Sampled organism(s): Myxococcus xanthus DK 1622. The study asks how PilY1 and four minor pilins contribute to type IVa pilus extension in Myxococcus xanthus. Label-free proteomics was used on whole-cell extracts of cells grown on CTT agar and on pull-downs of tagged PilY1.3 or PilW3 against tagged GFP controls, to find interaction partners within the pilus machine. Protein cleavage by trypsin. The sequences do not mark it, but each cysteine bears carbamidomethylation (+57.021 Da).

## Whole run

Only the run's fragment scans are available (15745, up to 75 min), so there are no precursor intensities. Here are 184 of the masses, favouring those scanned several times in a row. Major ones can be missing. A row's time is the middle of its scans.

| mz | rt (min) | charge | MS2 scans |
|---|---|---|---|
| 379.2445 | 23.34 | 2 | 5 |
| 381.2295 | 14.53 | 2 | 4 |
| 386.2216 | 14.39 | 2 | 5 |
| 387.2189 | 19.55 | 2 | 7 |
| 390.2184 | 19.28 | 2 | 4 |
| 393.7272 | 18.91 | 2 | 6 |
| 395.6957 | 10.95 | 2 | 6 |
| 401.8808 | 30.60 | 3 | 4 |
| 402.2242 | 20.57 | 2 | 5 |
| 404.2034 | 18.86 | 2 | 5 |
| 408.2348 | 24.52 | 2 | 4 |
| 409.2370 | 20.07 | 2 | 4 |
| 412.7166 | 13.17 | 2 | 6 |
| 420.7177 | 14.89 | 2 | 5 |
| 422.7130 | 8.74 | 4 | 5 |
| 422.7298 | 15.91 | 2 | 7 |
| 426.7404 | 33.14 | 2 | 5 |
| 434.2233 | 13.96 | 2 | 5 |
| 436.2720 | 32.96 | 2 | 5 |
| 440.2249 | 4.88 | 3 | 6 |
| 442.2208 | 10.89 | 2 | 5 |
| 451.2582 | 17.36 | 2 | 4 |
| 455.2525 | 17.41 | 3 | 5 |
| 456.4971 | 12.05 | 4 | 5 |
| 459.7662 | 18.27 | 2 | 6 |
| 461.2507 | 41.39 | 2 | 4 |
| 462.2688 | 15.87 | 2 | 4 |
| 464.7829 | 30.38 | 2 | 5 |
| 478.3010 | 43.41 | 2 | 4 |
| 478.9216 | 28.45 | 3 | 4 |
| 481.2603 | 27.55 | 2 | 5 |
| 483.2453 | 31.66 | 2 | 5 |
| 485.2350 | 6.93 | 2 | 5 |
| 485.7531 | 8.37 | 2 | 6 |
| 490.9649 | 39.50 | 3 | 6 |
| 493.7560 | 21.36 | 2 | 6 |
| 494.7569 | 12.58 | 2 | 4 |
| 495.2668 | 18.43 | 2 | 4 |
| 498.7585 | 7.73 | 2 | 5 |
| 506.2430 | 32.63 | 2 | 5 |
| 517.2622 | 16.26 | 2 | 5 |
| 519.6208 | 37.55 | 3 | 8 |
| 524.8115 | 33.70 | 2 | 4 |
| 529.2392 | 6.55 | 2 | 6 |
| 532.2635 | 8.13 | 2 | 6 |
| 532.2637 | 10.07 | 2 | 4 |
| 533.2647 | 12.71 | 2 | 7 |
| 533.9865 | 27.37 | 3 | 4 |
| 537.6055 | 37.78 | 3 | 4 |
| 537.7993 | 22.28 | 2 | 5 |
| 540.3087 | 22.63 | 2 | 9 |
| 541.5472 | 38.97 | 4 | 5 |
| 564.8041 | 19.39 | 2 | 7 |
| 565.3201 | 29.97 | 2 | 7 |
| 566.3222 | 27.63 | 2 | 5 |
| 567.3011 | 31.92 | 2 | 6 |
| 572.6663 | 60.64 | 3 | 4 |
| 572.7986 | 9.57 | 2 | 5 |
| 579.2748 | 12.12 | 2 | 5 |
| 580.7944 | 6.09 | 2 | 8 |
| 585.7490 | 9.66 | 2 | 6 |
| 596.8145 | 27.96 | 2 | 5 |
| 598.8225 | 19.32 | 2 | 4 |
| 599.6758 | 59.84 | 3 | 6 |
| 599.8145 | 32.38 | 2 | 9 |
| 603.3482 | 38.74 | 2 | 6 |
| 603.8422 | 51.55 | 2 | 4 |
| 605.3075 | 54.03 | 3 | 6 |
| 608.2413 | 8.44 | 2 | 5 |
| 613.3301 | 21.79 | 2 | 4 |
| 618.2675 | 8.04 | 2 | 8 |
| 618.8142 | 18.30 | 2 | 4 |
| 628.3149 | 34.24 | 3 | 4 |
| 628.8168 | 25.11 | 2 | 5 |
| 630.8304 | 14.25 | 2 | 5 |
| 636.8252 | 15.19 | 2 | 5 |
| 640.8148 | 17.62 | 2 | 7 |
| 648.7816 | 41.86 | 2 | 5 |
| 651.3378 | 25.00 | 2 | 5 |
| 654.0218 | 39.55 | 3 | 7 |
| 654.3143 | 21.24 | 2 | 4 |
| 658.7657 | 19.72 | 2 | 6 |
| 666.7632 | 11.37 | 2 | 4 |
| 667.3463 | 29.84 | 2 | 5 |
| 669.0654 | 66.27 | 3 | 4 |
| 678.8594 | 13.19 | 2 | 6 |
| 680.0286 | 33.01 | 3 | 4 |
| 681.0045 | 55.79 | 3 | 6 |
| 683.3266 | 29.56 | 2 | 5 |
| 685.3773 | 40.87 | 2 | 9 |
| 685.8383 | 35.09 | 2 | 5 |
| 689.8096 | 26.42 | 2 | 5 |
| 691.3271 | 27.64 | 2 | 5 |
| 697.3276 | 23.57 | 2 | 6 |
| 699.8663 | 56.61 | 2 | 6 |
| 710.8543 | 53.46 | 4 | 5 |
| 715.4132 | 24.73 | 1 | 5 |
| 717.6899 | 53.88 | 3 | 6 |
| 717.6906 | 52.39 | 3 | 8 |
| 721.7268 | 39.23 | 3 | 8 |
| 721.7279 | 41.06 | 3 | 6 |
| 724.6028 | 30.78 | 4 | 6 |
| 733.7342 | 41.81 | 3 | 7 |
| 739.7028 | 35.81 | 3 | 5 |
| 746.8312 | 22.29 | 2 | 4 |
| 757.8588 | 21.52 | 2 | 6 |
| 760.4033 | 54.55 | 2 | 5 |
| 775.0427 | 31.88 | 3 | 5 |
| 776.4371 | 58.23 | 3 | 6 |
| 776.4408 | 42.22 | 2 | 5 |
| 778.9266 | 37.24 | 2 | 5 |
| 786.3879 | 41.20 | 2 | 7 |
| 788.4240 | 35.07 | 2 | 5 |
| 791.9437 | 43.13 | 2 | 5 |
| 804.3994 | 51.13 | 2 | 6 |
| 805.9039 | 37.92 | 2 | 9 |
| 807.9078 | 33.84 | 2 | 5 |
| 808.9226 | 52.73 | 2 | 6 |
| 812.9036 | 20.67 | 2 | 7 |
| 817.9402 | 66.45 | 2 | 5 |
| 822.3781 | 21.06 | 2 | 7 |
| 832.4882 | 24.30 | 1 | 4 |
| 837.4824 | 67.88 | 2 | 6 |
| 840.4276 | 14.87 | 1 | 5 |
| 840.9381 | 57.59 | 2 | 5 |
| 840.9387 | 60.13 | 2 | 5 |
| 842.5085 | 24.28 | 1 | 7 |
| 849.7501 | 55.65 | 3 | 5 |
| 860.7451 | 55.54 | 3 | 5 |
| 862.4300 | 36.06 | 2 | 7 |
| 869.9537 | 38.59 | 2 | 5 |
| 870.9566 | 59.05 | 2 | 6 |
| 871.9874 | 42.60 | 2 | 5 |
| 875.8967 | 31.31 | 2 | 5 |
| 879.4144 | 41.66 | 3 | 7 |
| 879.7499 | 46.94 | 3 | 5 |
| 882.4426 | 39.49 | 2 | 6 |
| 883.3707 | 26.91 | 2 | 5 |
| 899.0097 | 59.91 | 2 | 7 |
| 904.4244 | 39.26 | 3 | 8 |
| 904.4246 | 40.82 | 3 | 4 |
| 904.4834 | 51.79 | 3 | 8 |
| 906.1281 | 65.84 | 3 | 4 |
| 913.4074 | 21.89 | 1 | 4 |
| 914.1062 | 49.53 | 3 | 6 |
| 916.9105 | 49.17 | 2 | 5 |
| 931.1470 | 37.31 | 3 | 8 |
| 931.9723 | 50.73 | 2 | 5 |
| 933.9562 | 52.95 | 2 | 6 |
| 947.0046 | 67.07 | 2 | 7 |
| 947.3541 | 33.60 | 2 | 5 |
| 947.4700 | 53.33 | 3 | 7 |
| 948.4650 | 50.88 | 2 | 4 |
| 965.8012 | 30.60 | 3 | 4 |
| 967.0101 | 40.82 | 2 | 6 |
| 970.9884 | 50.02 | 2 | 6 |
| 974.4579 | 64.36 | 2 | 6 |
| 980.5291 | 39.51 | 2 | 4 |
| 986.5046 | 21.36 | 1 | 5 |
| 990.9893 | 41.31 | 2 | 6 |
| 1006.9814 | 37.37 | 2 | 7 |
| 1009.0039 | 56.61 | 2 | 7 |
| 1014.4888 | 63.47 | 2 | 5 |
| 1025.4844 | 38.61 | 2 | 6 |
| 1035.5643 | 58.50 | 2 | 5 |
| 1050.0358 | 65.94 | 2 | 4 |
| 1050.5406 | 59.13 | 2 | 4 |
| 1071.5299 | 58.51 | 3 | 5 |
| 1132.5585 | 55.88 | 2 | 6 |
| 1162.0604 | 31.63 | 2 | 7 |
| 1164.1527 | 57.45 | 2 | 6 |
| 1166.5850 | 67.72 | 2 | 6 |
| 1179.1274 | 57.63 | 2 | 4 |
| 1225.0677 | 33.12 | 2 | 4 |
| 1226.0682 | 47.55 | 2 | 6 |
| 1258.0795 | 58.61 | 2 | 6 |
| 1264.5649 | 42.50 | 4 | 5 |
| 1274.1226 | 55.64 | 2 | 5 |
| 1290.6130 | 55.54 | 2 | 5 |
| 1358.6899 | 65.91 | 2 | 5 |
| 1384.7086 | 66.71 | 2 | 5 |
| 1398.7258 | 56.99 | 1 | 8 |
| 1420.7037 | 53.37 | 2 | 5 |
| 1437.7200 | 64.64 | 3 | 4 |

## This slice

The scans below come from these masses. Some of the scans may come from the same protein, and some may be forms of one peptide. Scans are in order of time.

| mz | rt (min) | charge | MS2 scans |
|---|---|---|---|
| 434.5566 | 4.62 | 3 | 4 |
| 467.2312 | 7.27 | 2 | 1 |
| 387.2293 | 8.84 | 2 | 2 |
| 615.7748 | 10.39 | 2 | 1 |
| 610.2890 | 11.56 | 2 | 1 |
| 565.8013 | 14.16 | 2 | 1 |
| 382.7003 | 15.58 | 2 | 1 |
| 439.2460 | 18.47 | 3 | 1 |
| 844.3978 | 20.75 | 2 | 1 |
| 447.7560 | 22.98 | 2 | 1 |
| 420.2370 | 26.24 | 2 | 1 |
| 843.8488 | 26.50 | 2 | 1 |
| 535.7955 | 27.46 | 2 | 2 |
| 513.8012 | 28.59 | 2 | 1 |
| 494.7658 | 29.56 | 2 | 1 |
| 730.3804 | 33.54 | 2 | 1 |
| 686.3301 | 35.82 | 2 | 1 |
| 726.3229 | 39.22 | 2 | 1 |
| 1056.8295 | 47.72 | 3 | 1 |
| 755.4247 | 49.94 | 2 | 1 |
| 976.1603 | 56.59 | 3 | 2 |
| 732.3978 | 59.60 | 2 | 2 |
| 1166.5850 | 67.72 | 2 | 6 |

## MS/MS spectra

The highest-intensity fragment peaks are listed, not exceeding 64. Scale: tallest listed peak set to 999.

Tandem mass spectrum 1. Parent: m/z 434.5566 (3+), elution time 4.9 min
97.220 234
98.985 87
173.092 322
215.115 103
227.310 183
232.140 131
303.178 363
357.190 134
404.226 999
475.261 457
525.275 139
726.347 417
Best candidate: AERPASNTATAGR
ID confidence: 99%
Close rivals: -
Peak assignments:
232.14: y2
303.18: y3
404.23: y4
475.26: y5
357.19: b3
525.28: b5
726.35: b7
215.12: y2-NH3
173.09: a2

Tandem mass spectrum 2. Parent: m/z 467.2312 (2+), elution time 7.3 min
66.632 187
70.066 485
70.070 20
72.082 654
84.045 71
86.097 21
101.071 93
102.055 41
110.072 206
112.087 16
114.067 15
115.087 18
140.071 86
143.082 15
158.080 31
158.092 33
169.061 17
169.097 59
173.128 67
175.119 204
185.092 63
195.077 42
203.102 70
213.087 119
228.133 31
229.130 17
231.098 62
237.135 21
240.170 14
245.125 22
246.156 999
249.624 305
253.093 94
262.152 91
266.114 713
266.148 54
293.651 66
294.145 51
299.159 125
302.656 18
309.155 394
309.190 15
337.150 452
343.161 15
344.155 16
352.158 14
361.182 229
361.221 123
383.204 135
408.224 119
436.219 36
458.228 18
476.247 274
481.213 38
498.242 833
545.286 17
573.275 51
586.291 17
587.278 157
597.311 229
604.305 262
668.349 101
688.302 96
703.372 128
Best candidate: ETVQDVSR
ID confidence: 90%
Close rivals: WTREDAR 10%
More than one sequence is compatible with the scan.
Peak assignments (first sequence):
175.12: y1
262.15: y2
361.22: y3
476.25: y4
604.31: y5
302.66: y5++
703.37: y6
231.10: b2
458.23: b4
158.09: y1-NH3
245.13: y2-NH3
586.29: y5-H2O
587.28: y5-NH3
293.65: y5-H2O++
294.15: y5-NH3++
213.09: b2-H2O
102.06: a1
203.10: a2
343.16: VQD internal
72.08: imm(V)
84.05: imm(E-H2O)
101.07: imm(Q)
112.09: imm(R-NH3)

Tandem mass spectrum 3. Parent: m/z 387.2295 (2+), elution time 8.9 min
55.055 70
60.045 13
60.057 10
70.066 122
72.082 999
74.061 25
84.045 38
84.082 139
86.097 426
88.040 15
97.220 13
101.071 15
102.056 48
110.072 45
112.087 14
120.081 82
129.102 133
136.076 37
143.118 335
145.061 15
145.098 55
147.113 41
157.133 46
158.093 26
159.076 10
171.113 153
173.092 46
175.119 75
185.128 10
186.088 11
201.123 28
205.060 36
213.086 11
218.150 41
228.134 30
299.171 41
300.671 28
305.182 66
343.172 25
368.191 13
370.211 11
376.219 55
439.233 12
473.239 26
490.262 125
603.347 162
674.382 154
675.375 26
Best candidate: VAINASAK
ID confidence: 99%
Close rivals: -
Peak assignments:
147.11: y1
218.15: y2
305.18: y3
376.22: y4
490.26: y5
603.35: y6
674.38: y7
171.11: b2
129.10: y1-H2O
201.12: y2-NH3
473.24: y5-NH3
143.12: a2
157.13: AI-CO internal
158.09: NA-CO internal
159.08: AS internal
185.13: AI internal
186.09: NA internal
228.13: IN internal
299.17: AIN internal
370.21: AINA internal
60.05: imm(S)
72.08: imm(V)
84.08: imm(K-NH3)
86.10: imm(L/I)

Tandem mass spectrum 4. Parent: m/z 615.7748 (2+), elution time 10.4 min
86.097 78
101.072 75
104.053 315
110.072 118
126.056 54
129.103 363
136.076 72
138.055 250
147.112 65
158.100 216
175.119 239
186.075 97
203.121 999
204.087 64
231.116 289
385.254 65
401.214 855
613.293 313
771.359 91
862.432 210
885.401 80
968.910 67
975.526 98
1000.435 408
Best candidate: MVDNGTPDPER
ID confidence: 99%
Close rivals: -
Peak assignments:
175.12: y1
401.21: y3
613.29: y5
771.36: y7
885.40: y8
1000.44: y9
231.12: b2
203.12: a2
104.05: imm(M)

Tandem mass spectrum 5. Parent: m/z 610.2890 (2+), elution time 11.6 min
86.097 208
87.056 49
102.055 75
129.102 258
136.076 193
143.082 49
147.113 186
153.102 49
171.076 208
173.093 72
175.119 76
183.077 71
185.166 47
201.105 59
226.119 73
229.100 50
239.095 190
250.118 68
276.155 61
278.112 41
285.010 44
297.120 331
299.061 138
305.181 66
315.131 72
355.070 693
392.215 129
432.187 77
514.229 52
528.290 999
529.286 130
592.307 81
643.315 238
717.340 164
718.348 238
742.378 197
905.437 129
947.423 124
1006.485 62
Best candidate: EANYVDPQQR
ID confidence: 99%
Close rivals: -
Peak assignments:
175.12: y1
528.29: y4
643.32: y5
742.38: y6
905.44: y7
315.13: b3
183.08: b2-H2O
297.12: b3-H2O
102.06: a1
173.09: a2
226.12: PQ internal
250.12: NY-CO internal
278.11: NY internal
87.06: imm(N)
136.08: imm(Y)

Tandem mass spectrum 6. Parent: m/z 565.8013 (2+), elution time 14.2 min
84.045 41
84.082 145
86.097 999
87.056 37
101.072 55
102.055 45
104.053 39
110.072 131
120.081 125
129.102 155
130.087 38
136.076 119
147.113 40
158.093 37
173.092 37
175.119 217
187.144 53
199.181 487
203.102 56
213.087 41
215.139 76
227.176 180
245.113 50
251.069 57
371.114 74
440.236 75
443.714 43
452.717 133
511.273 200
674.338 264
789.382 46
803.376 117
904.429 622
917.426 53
Best candidate: LLTEYAHQR
ID confidence: 99%
Close rivals: -
Peak assignments:
175.12: y1
440.24: y3
511.27: y4
674.34: y5
803.38: y6
904.43: y7
452.72: y7++
227.18: b2
158.09: y1-NH3
443.71: y7-H2O++
199.18: a2
187.14: LT-CO internal
215.14: LT internal
84.05: imm(E-H2O)
86.10: imm(L/I)
101.07: imm(Q)
102.06: imm(E)
110.07: imm(H)
136.08: imm(Y)

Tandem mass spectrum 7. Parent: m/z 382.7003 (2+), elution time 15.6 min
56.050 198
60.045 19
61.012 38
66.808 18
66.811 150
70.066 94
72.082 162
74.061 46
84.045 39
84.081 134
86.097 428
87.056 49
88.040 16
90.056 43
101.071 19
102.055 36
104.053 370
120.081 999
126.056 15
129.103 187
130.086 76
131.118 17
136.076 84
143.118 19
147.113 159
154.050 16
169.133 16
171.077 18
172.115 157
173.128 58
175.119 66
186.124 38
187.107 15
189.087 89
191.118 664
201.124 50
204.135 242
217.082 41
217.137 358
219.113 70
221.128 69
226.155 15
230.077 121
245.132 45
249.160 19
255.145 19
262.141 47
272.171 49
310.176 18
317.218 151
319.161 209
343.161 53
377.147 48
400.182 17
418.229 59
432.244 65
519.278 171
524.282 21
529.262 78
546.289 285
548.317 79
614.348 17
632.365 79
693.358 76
Best candidate: AFNDLGK
ID confidence: 99%
Close rivals: -
Peak assignments:
147.11: y1
204.14: y2
317.22: y3
432.24: y4
546.29: y5
693.36: y6
219.11: b2
129.10: y1-H2O
130.09: y1-NH3
186.12: y2-H2O
187.11: y2-NH3
529.26: y5-NH3
191.12: a2
230.08: ND internal
343.16: NDL internal
377.15: FND internal
400.18: NDLG internal
84.08: imm(K-NH3)
86.10: imm(L/I)
87.06: imm(N)
88.04: imm(D)
120.08: imm(F)
Apparently also in the isolation window: MLTVGDK (2+), giving b2 245.13, y2 262.14, y3 319.16, y4 418.23, y5 519.28, y6 632.37

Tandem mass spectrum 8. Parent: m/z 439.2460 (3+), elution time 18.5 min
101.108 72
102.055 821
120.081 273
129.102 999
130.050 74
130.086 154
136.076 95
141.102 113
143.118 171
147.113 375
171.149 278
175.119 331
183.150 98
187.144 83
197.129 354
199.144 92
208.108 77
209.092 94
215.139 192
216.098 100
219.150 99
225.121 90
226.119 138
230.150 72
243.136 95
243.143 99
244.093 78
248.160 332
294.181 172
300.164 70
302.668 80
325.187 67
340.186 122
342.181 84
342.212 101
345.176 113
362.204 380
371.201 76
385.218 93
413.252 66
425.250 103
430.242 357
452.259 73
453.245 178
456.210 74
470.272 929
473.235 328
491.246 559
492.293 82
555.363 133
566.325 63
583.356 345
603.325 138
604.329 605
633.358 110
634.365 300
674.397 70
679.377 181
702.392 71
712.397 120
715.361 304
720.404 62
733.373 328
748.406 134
Best candidate: KNVAGIEIENTK
ID confidence: 99%
Close rivals: -
Peak assignments:
147.11: y1
248.16: y2
362.20: y3
491.25: y4
604.33: y5
302.67: y5++
733.37: y6
243.14: b2
342.21: b3
413.25: b4
470.27: b5
583.36: b6
712.40: b7
129.10: y1-H2O
130.09: y1-NH3
230.15: y2-H2O
345.18: y3-NH3
473.24: y4-H2O
715.36: y6-H2O
226.12: b2-NH3
325.19: b3-NH3
452.26: b5-H2O
453.25: b5-NH3
566.33: b6-NH3
101.11: a1
555.36: a6
215.14: IE-CO internal
216.10: NT internal
243.14: IE internal
244.09: EN internal
102.06: imm(E)
Apparently also in the isolation window: RIDAFVR (2+), giving y1 175.12, b3 385.22, y4 492.29, b5 603.33, b6 702.39, y6 720.40

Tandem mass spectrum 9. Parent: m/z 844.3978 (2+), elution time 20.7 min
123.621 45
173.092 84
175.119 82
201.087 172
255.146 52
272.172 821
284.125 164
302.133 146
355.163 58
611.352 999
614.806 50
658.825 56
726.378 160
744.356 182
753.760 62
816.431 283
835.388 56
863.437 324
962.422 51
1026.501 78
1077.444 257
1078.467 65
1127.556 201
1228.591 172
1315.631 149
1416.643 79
Best candidate: AETASTTYHDPLEPR
ID confidence: 90%
Close rivals: -
Peak assignments:
175.12: y1
272.17: y2
611.35: y5
726.38: y6
863.44: y7
1026.50: y8
1127.56: y9
1228.59: y10
614.81: y10++
1315.63: y11
744.36: y13++
201.09: b2
302.13: b3
962.42: b9
1077.44: b10
1416.64: b13
255.15: y2-NH3
284.13: b3-H2O
355.16: b4-H2O
173.09: a2
835.39: p-H2O++

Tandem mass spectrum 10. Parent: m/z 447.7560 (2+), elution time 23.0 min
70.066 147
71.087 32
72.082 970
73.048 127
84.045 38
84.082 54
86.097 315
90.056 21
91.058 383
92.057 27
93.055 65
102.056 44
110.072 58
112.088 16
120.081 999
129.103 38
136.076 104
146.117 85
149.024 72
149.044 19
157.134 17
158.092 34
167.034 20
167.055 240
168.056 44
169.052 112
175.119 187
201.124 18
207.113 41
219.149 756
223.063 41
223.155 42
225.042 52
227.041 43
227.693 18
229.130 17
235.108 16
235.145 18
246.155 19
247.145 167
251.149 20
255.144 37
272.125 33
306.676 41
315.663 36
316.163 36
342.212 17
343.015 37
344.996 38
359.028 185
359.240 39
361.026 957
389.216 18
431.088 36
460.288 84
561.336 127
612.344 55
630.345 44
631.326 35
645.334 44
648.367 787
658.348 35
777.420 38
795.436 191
Best candidate: VFSTTLAR
ID confidence: 99%
Close rivals: -
Peak assignments:
175.12: y1
246.16: y2
359.24: y3
460.29: y4
561.34: y5
648.37: y6
795.44: y7
247.15: b2
158.09: y1-NH3
342.21: y3-NH3
777.42: y7-H2O
389.22: y7-H2O++
316.16: b3-H2O
219.15: a2
207.11: FS-CO internal
235.11: FS internal
72.08: imm(V)
86.10: imm(L/I)
112.09: imm(R-NH3)
120.08: imm(F)

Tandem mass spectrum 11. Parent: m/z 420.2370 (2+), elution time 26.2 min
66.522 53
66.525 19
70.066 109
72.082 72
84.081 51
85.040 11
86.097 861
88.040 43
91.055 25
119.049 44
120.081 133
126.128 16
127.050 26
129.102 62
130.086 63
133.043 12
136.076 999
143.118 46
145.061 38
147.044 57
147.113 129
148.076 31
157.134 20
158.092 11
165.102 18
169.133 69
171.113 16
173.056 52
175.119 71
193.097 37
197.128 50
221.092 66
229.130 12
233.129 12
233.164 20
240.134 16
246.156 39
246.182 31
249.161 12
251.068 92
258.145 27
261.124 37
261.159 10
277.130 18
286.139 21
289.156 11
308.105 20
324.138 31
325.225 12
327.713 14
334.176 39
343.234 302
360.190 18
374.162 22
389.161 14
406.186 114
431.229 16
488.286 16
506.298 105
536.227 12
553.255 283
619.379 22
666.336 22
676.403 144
Best candidate: YGIYPVK
ID confidence: 99%
Close rivals: -
Peak assignments:
147.11: y1
246.18: y2
343.23: y3
506.30: y4
619.38: y5
676.40: y6
221.09: b2
334.18: b3
129.10: y1-H2O
130.09: y1-NH3
325.23: y3-H2O
488.29: y4-H2O
193.10: a2
143.12: GI-CO internal
169.13: PV-CO internal
171.11: GI internal
197.13: PV internal
233.13: YP-CO internal
261.12: YP internal
360.19: YPV internal
431.23: GIYP internal
70.07: imm(P)
72.08: imm(V)
84.08: imm(K-NH3)
86.10: imm(L/I)
136.08: imm(Y)

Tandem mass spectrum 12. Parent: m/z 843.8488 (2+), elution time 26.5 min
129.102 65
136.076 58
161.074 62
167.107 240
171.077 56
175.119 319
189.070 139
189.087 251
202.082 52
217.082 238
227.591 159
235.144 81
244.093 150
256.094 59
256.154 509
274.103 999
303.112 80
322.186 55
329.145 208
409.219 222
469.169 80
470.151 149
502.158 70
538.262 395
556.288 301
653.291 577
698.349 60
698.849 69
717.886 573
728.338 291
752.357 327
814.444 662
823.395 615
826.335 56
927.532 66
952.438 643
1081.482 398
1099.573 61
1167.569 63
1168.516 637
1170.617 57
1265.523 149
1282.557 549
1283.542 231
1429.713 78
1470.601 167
Best candidate: SEGMNSEEAVDESFR
ID confidence: 99%
Close rivals: -
Peak assignments:
175.12: y1
322.19: y2
409.22: y3
538.26: y4
653.29: y5
752.36: y6
823.40: y7
952.44: y8
1081.48: y9
1168.52: y10
1282.56: y11
217.08: b2
274.10: b3
1265.52: y11-NH3
256.09: b3-H2O
502.16: b5-NH3
189.09: a2
161.07: GM-CO internal
189.07: GM internal
202.08: NS internal
303.11: GMN internal

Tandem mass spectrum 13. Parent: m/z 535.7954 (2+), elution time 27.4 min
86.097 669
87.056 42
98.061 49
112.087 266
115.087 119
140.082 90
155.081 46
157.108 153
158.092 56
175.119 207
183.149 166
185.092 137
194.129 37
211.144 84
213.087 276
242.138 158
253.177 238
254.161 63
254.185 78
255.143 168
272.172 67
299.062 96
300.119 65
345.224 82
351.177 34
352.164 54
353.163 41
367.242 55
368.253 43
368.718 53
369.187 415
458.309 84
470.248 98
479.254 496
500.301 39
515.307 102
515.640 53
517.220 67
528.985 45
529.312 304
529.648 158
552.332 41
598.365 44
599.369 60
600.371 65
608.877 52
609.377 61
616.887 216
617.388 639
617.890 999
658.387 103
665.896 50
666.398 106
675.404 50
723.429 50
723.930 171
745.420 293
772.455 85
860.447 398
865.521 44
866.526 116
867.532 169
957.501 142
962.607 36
Best candidate: LPDSEALAVR
ID confidence: 99%
Close rivals: -
Peak assignments:
175.12: y1
345.22: y3
458.31: y4
658.39: y6
745.42: y7
860.45: y8
957.50: y9
479.25: y9++
211.14: b2
157.11: y1-H2O
158.09: y1-NH3
470.25: y9-H2O++
183.15: a2
300.12: PDS internal
86.10: imm(L/I)
112.09: imm(R-NH3)

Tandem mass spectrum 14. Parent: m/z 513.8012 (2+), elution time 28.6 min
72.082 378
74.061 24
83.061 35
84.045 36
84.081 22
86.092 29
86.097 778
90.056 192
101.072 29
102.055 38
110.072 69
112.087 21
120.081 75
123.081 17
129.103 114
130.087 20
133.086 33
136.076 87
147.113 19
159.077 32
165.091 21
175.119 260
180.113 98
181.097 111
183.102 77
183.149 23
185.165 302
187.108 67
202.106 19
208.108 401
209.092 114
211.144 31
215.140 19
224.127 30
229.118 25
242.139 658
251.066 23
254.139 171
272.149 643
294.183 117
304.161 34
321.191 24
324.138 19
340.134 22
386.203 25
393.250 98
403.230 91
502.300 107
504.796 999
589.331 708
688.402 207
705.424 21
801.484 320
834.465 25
Best candidate: QPLVSVVER
ID confidence: 99%
Close rivals: -
Peak assignments:
175.12: y1
304.16: y2
403.23: y3
502.30: y4
589.33: y5
688.40: y6
801.48: y7
386.20: y3-NH3
208.11: b2-H2O
209.09: b2-NH3
321.19: b3-H2O
705.42: b7-H2O
834.47: b8-H2O
101.07: a1
504.80: p-H2O++
183.15: PL-CO internal
187.11: VS internal
211.14: PL internal
229.12: VE internal
72.08: imm(V)
84.05: imm(E-H2O)
86.10: imm(L/I)
102.06: imm(E)
112.09: imm(R-NH3)

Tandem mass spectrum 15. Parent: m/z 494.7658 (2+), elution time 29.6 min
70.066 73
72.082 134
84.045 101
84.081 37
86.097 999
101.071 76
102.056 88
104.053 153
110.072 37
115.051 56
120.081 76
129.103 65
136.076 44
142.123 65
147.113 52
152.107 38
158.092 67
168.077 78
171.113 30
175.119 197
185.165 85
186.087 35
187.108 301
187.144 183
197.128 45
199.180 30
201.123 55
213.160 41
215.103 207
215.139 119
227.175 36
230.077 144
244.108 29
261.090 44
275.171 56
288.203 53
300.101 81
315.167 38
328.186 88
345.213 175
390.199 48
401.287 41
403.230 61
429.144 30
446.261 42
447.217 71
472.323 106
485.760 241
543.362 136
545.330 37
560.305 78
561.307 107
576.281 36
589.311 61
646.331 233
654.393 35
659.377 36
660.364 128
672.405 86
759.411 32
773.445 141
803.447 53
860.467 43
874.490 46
Best candidate: QGMEAAILR
ID confidence: 99%
Close rivals: -
Peak assignments:
175.12: y1
288.20: y2
401.29: y3
472.32: y4
543.36: y5
672.41: y6
803.45: y7
860.47: y8
186.09: b2
654.39: y6-H2O
168.08: b2-H2O
300.10: b3-NH3
429.14: b4-NH3
101.07: a1
158.09: a2
485.76: p-H2O++
199.18: IL-CO internal
227.18: IL internal
261.09: ME internal
84.05: imm(E-H2O)
86.10: imm(L/I)
102.06: imm(E)
104.05: imm(M)
Apparently also in the isolation window: DVLVIGDGAK (2+), giving y1 147.11, b2 215.10, y3 275.17, b3 328.19, y4 390.20, y5 447.22, y6 560.31, y7 659.38

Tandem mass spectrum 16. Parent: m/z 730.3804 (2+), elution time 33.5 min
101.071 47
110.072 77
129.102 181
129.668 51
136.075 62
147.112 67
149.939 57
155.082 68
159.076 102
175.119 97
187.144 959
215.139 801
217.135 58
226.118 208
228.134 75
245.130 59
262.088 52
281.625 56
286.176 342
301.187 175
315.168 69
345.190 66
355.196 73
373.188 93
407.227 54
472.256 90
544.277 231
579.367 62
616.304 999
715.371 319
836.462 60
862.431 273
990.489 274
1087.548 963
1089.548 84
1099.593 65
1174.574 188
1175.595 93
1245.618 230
Best candidate: TLASPGAFVPSEQR
ID confidence: 99%
Close rivals: -
Peak assignments:
175.12: y1
616.30: y5
715.37: y6
862.43: y7
990.49: y9
1087.55: y10
544.28: y10++
1174.57: y11
1245.62: y12
215.14: b2
286.18: b3
355.20: b4-H2O
187.14: a2
155.08: PG internal
159.08: AS internal
226.12: PGA internal
373.19: PGAF internal
472.26: PGAFV internal
101.07: imm(Q)

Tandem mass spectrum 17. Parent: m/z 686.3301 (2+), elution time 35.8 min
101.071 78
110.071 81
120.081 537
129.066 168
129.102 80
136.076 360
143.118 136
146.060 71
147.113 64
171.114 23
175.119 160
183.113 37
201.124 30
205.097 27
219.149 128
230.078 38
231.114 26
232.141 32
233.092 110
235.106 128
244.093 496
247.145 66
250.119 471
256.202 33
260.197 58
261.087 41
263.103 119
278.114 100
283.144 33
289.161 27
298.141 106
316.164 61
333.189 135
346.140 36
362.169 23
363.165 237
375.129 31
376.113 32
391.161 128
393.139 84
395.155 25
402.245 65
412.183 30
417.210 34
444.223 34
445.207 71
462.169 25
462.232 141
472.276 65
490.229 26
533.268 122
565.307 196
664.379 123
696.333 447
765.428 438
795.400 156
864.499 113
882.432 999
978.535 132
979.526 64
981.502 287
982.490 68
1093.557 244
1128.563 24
Best candidate: GADFVSVYAETGR
ID confidence: 99%
Close rivals: -
Peak assignments:
175.12: y1
232.14: y2
333.19: y3
462.23: y4
533.27: y5
696.33: y6
795.40: y7
882.43: y8
981.50: y9
1128.56: y10
129.07: b2
244.09: b3
391.16: b4
490.23: b5
316.16: y3-NH3
444.22: y4-H2O
445.21: y4-NH3
101.07: a2
363.17: a4
219.15: FV-CO internal
235.11: YA internal
247.15: FV internal
263.10: DF internal
362.17: DFV internal
120.08: imm(F)
136.08: imm(Y)
Apparently also in the isolation window: NYDNVTVYLNR (2+), giving b2 278.11, y2 289.16, b3 393.14, y3 402.25, y4 565.31, y5 664.38, y6 765.43, y7 864.50, y8 978.54, y9 1093.56

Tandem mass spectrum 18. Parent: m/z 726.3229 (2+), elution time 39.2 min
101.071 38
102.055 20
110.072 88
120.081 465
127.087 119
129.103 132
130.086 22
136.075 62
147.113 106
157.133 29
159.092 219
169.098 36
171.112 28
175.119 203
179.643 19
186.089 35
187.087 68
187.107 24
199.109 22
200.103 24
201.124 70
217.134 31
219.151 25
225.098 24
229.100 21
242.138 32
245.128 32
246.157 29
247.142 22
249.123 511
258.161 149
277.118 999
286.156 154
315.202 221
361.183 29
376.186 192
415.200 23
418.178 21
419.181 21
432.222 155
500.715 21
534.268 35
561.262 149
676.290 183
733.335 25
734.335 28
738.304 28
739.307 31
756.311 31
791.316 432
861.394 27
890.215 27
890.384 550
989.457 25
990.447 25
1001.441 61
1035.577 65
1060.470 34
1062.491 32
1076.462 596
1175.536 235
Best candidate: FEVWVDDEAGER
ID confidence: 99%
Close rivals: -
Peak assignments:
175.12: y1
361.18: y3
432.22: y4
561.26: y5
676.29: y6
791.32: y7
890.38: y8
1076.46: y9
1175.54: y10
277.12: b2
376.19: b3
249.12: a2
258.16: VW-CO internal
286.16: VW internal
415.20: EVW internal
102.06: imm(E)
120.08: imm(F)
159.09: imm(W)

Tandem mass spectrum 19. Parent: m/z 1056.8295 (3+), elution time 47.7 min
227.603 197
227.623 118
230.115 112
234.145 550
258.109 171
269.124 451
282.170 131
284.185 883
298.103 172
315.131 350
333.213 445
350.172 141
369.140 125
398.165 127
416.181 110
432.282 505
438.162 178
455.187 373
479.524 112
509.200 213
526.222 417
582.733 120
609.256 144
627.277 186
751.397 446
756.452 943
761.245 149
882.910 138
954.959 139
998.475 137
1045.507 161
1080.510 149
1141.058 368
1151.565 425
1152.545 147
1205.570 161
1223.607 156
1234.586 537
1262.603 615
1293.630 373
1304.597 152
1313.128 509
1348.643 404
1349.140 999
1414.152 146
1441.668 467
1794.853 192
Best candidate: GTQGEATGGESSTVLDFTHAAANTNGFDVVSK
ID confidence: 90%
Close rivals: -
Peak assignments:
234.15: y2
333.21: y3
432.28: y4
751.40: y7
1151.57: y11
1293.63: y13
1141.06: y22++
1205.57: y23++
1262.60: y25++
1313.13: y26++
1348.64: y27++
1441.67: y29++
1045.51: y20-NH3++
1304.60: y26-NH3++
269.12: b3-H2O
455.19: b5-H2O
526.22: b6-H2O
627.28: b7-H2O
230.12: TQ internal
258.11: GEA internal
315.13: QGE internal
1349.14: y27++ 13C

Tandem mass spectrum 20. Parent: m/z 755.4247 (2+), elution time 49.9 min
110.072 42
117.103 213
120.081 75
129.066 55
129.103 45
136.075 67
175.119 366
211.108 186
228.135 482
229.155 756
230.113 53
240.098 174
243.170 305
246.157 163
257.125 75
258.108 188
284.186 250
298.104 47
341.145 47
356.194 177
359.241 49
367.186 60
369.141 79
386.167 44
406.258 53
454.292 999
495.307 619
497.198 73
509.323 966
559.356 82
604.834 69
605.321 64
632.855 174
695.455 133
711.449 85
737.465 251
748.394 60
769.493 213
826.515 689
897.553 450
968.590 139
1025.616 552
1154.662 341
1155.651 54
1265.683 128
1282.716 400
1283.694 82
Best candidate: VQQEGAAGPLSLLAR
ID confidence: 99%
Close rivals: -
Peak assignments:
175.12: y1
246.16: y2
359.24: y3
559.36: y5
769.49: y7
826.52: y8
897.55: y9
968.59: y10
1025.62: y11
1154.66: y12
1282.72: y13
228.14: b2
356.19: b3
1265.68: y13-NH3
632.86: y13-H2O++
211.11: b2-NH3
129.07: GA internal
230.11: QE-CO internal
240.10: QE-H2O internal
257.13: QQ internal
258.11: QE internal
386.17: QQE internal

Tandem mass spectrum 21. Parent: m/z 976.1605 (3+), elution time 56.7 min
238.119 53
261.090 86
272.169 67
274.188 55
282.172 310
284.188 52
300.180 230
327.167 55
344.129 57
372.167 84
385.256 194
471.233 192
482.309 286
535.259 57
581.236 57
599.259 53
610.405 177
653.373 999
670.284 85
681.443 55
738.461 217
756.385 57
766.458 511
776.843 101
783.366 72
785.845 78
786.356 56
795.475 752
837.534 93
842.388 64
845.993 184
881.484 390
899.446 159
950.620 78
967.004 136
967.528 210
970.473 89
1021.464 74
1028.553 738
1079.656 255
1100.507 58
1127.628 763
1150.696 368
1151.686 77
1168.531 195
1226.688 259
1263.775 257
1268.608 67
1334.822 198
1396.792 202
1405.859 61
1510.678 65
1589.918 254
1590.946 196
Best candidate: YAHVTNNVAEDNTTGLVVFDLPGNPIR
ID confidence: 90%
Close rivals: -
Peak assignments:
385.26: y3
653.37: y6
766.46: y7
881.48: y8
1028.55: y9
1127.63: y10
1226.69: y11
1396.79: y13
372.17: b3
471.23: b4
899.45: b8
970.47: b9
599.26: b11-NH3++
785.85: b15-NH3++
842.39: b16-NH3++
Apparently also in the isolation window: EMTPSAALAEIVGAKPLPR (2+), giving b2 261.09, y4 482.31, y5 610.41, y6 681.44, y7 738.46, y8 837.53, y9 950.62, y10 1079.66, y11 1150.70, y12 1263.78, y13 1334.82, y14 1405.86

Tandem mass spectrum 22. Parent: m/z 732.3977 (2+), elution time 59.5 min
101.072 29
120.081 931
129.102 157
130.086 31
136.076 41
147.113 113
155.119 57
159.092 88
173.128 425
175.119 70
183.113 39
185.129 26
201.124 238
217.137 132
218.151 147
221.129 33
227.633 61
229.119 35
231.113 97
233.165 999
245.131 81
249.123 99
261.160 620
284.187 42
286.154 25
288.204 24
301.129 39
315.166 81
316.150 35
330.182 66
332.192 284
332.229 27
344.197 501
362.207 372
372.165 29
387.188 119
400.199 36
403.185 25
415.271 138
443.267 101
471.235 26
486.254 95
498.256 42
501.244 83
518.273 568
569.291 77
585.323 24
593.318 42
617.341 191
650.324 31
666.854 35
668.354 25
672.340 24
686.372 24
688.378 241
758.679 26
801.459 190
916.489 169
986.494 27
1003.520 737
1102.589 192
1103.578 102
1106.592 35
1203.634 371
Best candidate: LFTVSDLAVWNAK
ID confidence: 99%
Close rivals: -
Peak assignments:
147.11: y1
218.15: y2
332.19: y3
518.27: y4
617.34: y5
688.38: y6
801.46: y7
916.49: y8
1003.52: y9
1102.59: y10
1203.63: y11
261.16: b2
362.21: b3
129.10: y1-H2O
130.09: y1-NH3
201.12: y2-NH3
315.17: y3-NH3
501.24: y4-NH3
986.49: y9-NH3
593.32: y11-H2O++
666.85: y12-H2O++
344.20: b3-H2O
443.27: b4-H2O
233.17: a2
185.13: LA internal
221.13: FT-CO internal
229.12: DL internal
231.11: FT-H2O internal
249.12: FT internal
286.15: VW internal
301.13: WN internal
316.15: SDL internal
372.17: WNA internal
387.19: SDLA internal
400.20: VWN internal
403.19: TVSD internal
471.24: AVWN internal
120.08: imm(F)
159.09: imm(W)

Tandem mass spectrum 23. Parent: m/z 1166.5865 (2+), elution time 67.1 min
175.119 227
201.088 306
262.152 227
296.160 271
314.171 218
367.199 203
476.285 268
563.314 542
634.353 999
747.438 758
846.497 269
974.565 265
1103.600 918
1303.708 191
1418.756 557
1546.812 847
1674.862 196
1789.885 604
Best candidate: EALASADQGADTVEQVIASTLSR
ID confidence: 99%
Close rivals: -
Peak assignments:
175.12: y1
262.15: y2
476.29: y4
563.31: y5
634.35: y6
747.44: y7
846.50: y8
974.57: y9
1103.60: y10
1303.71: y12
1418.76: y13
1546.81: y15
1674.86: y16
1789.89: y17
201.09: b2
314.17: b3
296.16: b3-H2O
367.20: b4-H2O

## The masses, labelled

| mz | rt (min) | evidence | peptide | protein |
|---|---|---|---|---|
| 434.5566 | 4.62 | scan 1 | AERPASNTATAGR | MotA/TolQ/ExbB proton channel family protein (Q1CYB8) |
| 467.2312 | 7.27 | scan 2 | ETVQDVSR | - |
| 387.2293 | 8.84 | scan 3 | VAINASAK | bacN |
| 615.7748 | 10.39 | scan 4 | MVDNGTPDPER | Right handed beta helix domain-containing protein (Q1CWJ8) |
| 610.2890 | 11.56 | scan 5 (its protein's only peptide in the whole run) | EANYVDPQQR | Polyketide synthase (Q1D4F6) (rests on one peptide) |
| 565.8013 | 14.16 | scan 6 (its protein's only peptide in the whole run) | LLTEYAHQR | Serine O-acetyltransferase (Q1DBZ9) (rests on one peptide) |
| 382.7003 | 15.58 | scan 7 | AFNDLGK | MotA/TolQ/ExbB proton channel family protein (Q1CYB8) |
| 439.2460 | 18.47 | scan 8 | KNVAGIEIENTK | Right handed beta helix domain-containing protein (Q1CWJ8) |
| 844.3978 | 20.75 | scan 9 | AETASTTYHDPLEPR | Oxidoredutase membrane subunit, NrfD family (Q1CZF8) |
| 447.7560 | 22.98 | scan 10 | VFSTTLAR | Uncharacterized protein (Q1D005) |
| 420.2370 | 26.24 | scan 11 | YGIYPVK | Right handed beta helix domain-containing protein (Q1CWJ8) |
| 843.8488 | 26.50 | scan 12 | SEGMNSEEAVDESFR | Membrane protein (Q1DF62) |
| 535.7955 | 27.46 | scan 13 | LPDSEALAVR | MotA/TolQ/ExbB proton channel family protein (Q1CYB8) |
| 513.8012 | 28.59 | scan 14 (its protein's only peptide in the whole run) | QPLVSVVER | Flagellar biosynthesis protein FliO (Q1D9K7) (rests on one peptide) |
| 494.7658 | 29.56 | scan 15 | QGMEAAILR | a variant or close relative of MotA/TolQ/ExbB proton channel family protein (Q1CYB8) |
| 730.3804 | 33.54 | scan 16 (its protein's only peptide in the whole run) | TLASPGAFVPSEQR | Iron ABC transporter, ATP-binding protein (Q1DE85) (rests on one peptide) |
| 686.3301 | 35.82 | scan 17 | GADFVSVYAETGR | Membrane protein (Q1DF62) |
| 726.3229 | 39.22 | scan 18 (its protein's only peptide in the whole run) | FEVWVDDEAGER | PilZ domain-containing protein (Q1D905) (rests on one peptide) |
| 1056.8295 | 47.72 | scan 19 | GTQGEATGGESSTVLDFTHAAANTNGFDVVSK | Right handed beta helix domain-containing protein (Q1CWJ8) |
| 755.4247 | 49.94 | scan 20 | VQQEGAAGPLSLLAR | Membrane protein (Q1DF62) |
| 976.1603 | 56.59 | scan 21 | YAHVTNNVAEDNTTGLVVFDLPGNPIR | Right handed beta helix domain-containing protein (Q1CWJ8) |
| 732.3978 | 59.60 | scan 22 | LFTVSDLAVWNAK | Right handed beta helix domain-containing protein (Q1CWJ8) |
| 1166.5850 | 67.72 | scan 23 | EALASADQGADTVEQVIASTLSR | MotA/TolQ/ExbB proton channel family protein (Q1CYB8) |

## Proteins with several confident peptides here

- Scans 1, 7, 13, 15 and 23: 5 peptides of MotA/TolQ/ExbB proton channel family protein (MXAN_6483, Q1CYB8) or of its close relatives.
- Scans 4, 8, 11, 19, 21 and 22: 6 peptides of Right handed beta helix domain-containing protein (MXAN_7112, Q1CWJ8). These scans cover residues 150-194, 226-232, 268-306 and 408-418 of its 529 residues.
- Scans 12, 17 and 20: 3 peptides of Membrane protein (MXAN_0441, Q1DF62). These scans cover residues 504-518, 584-598 and 902-914 of its 989 residues.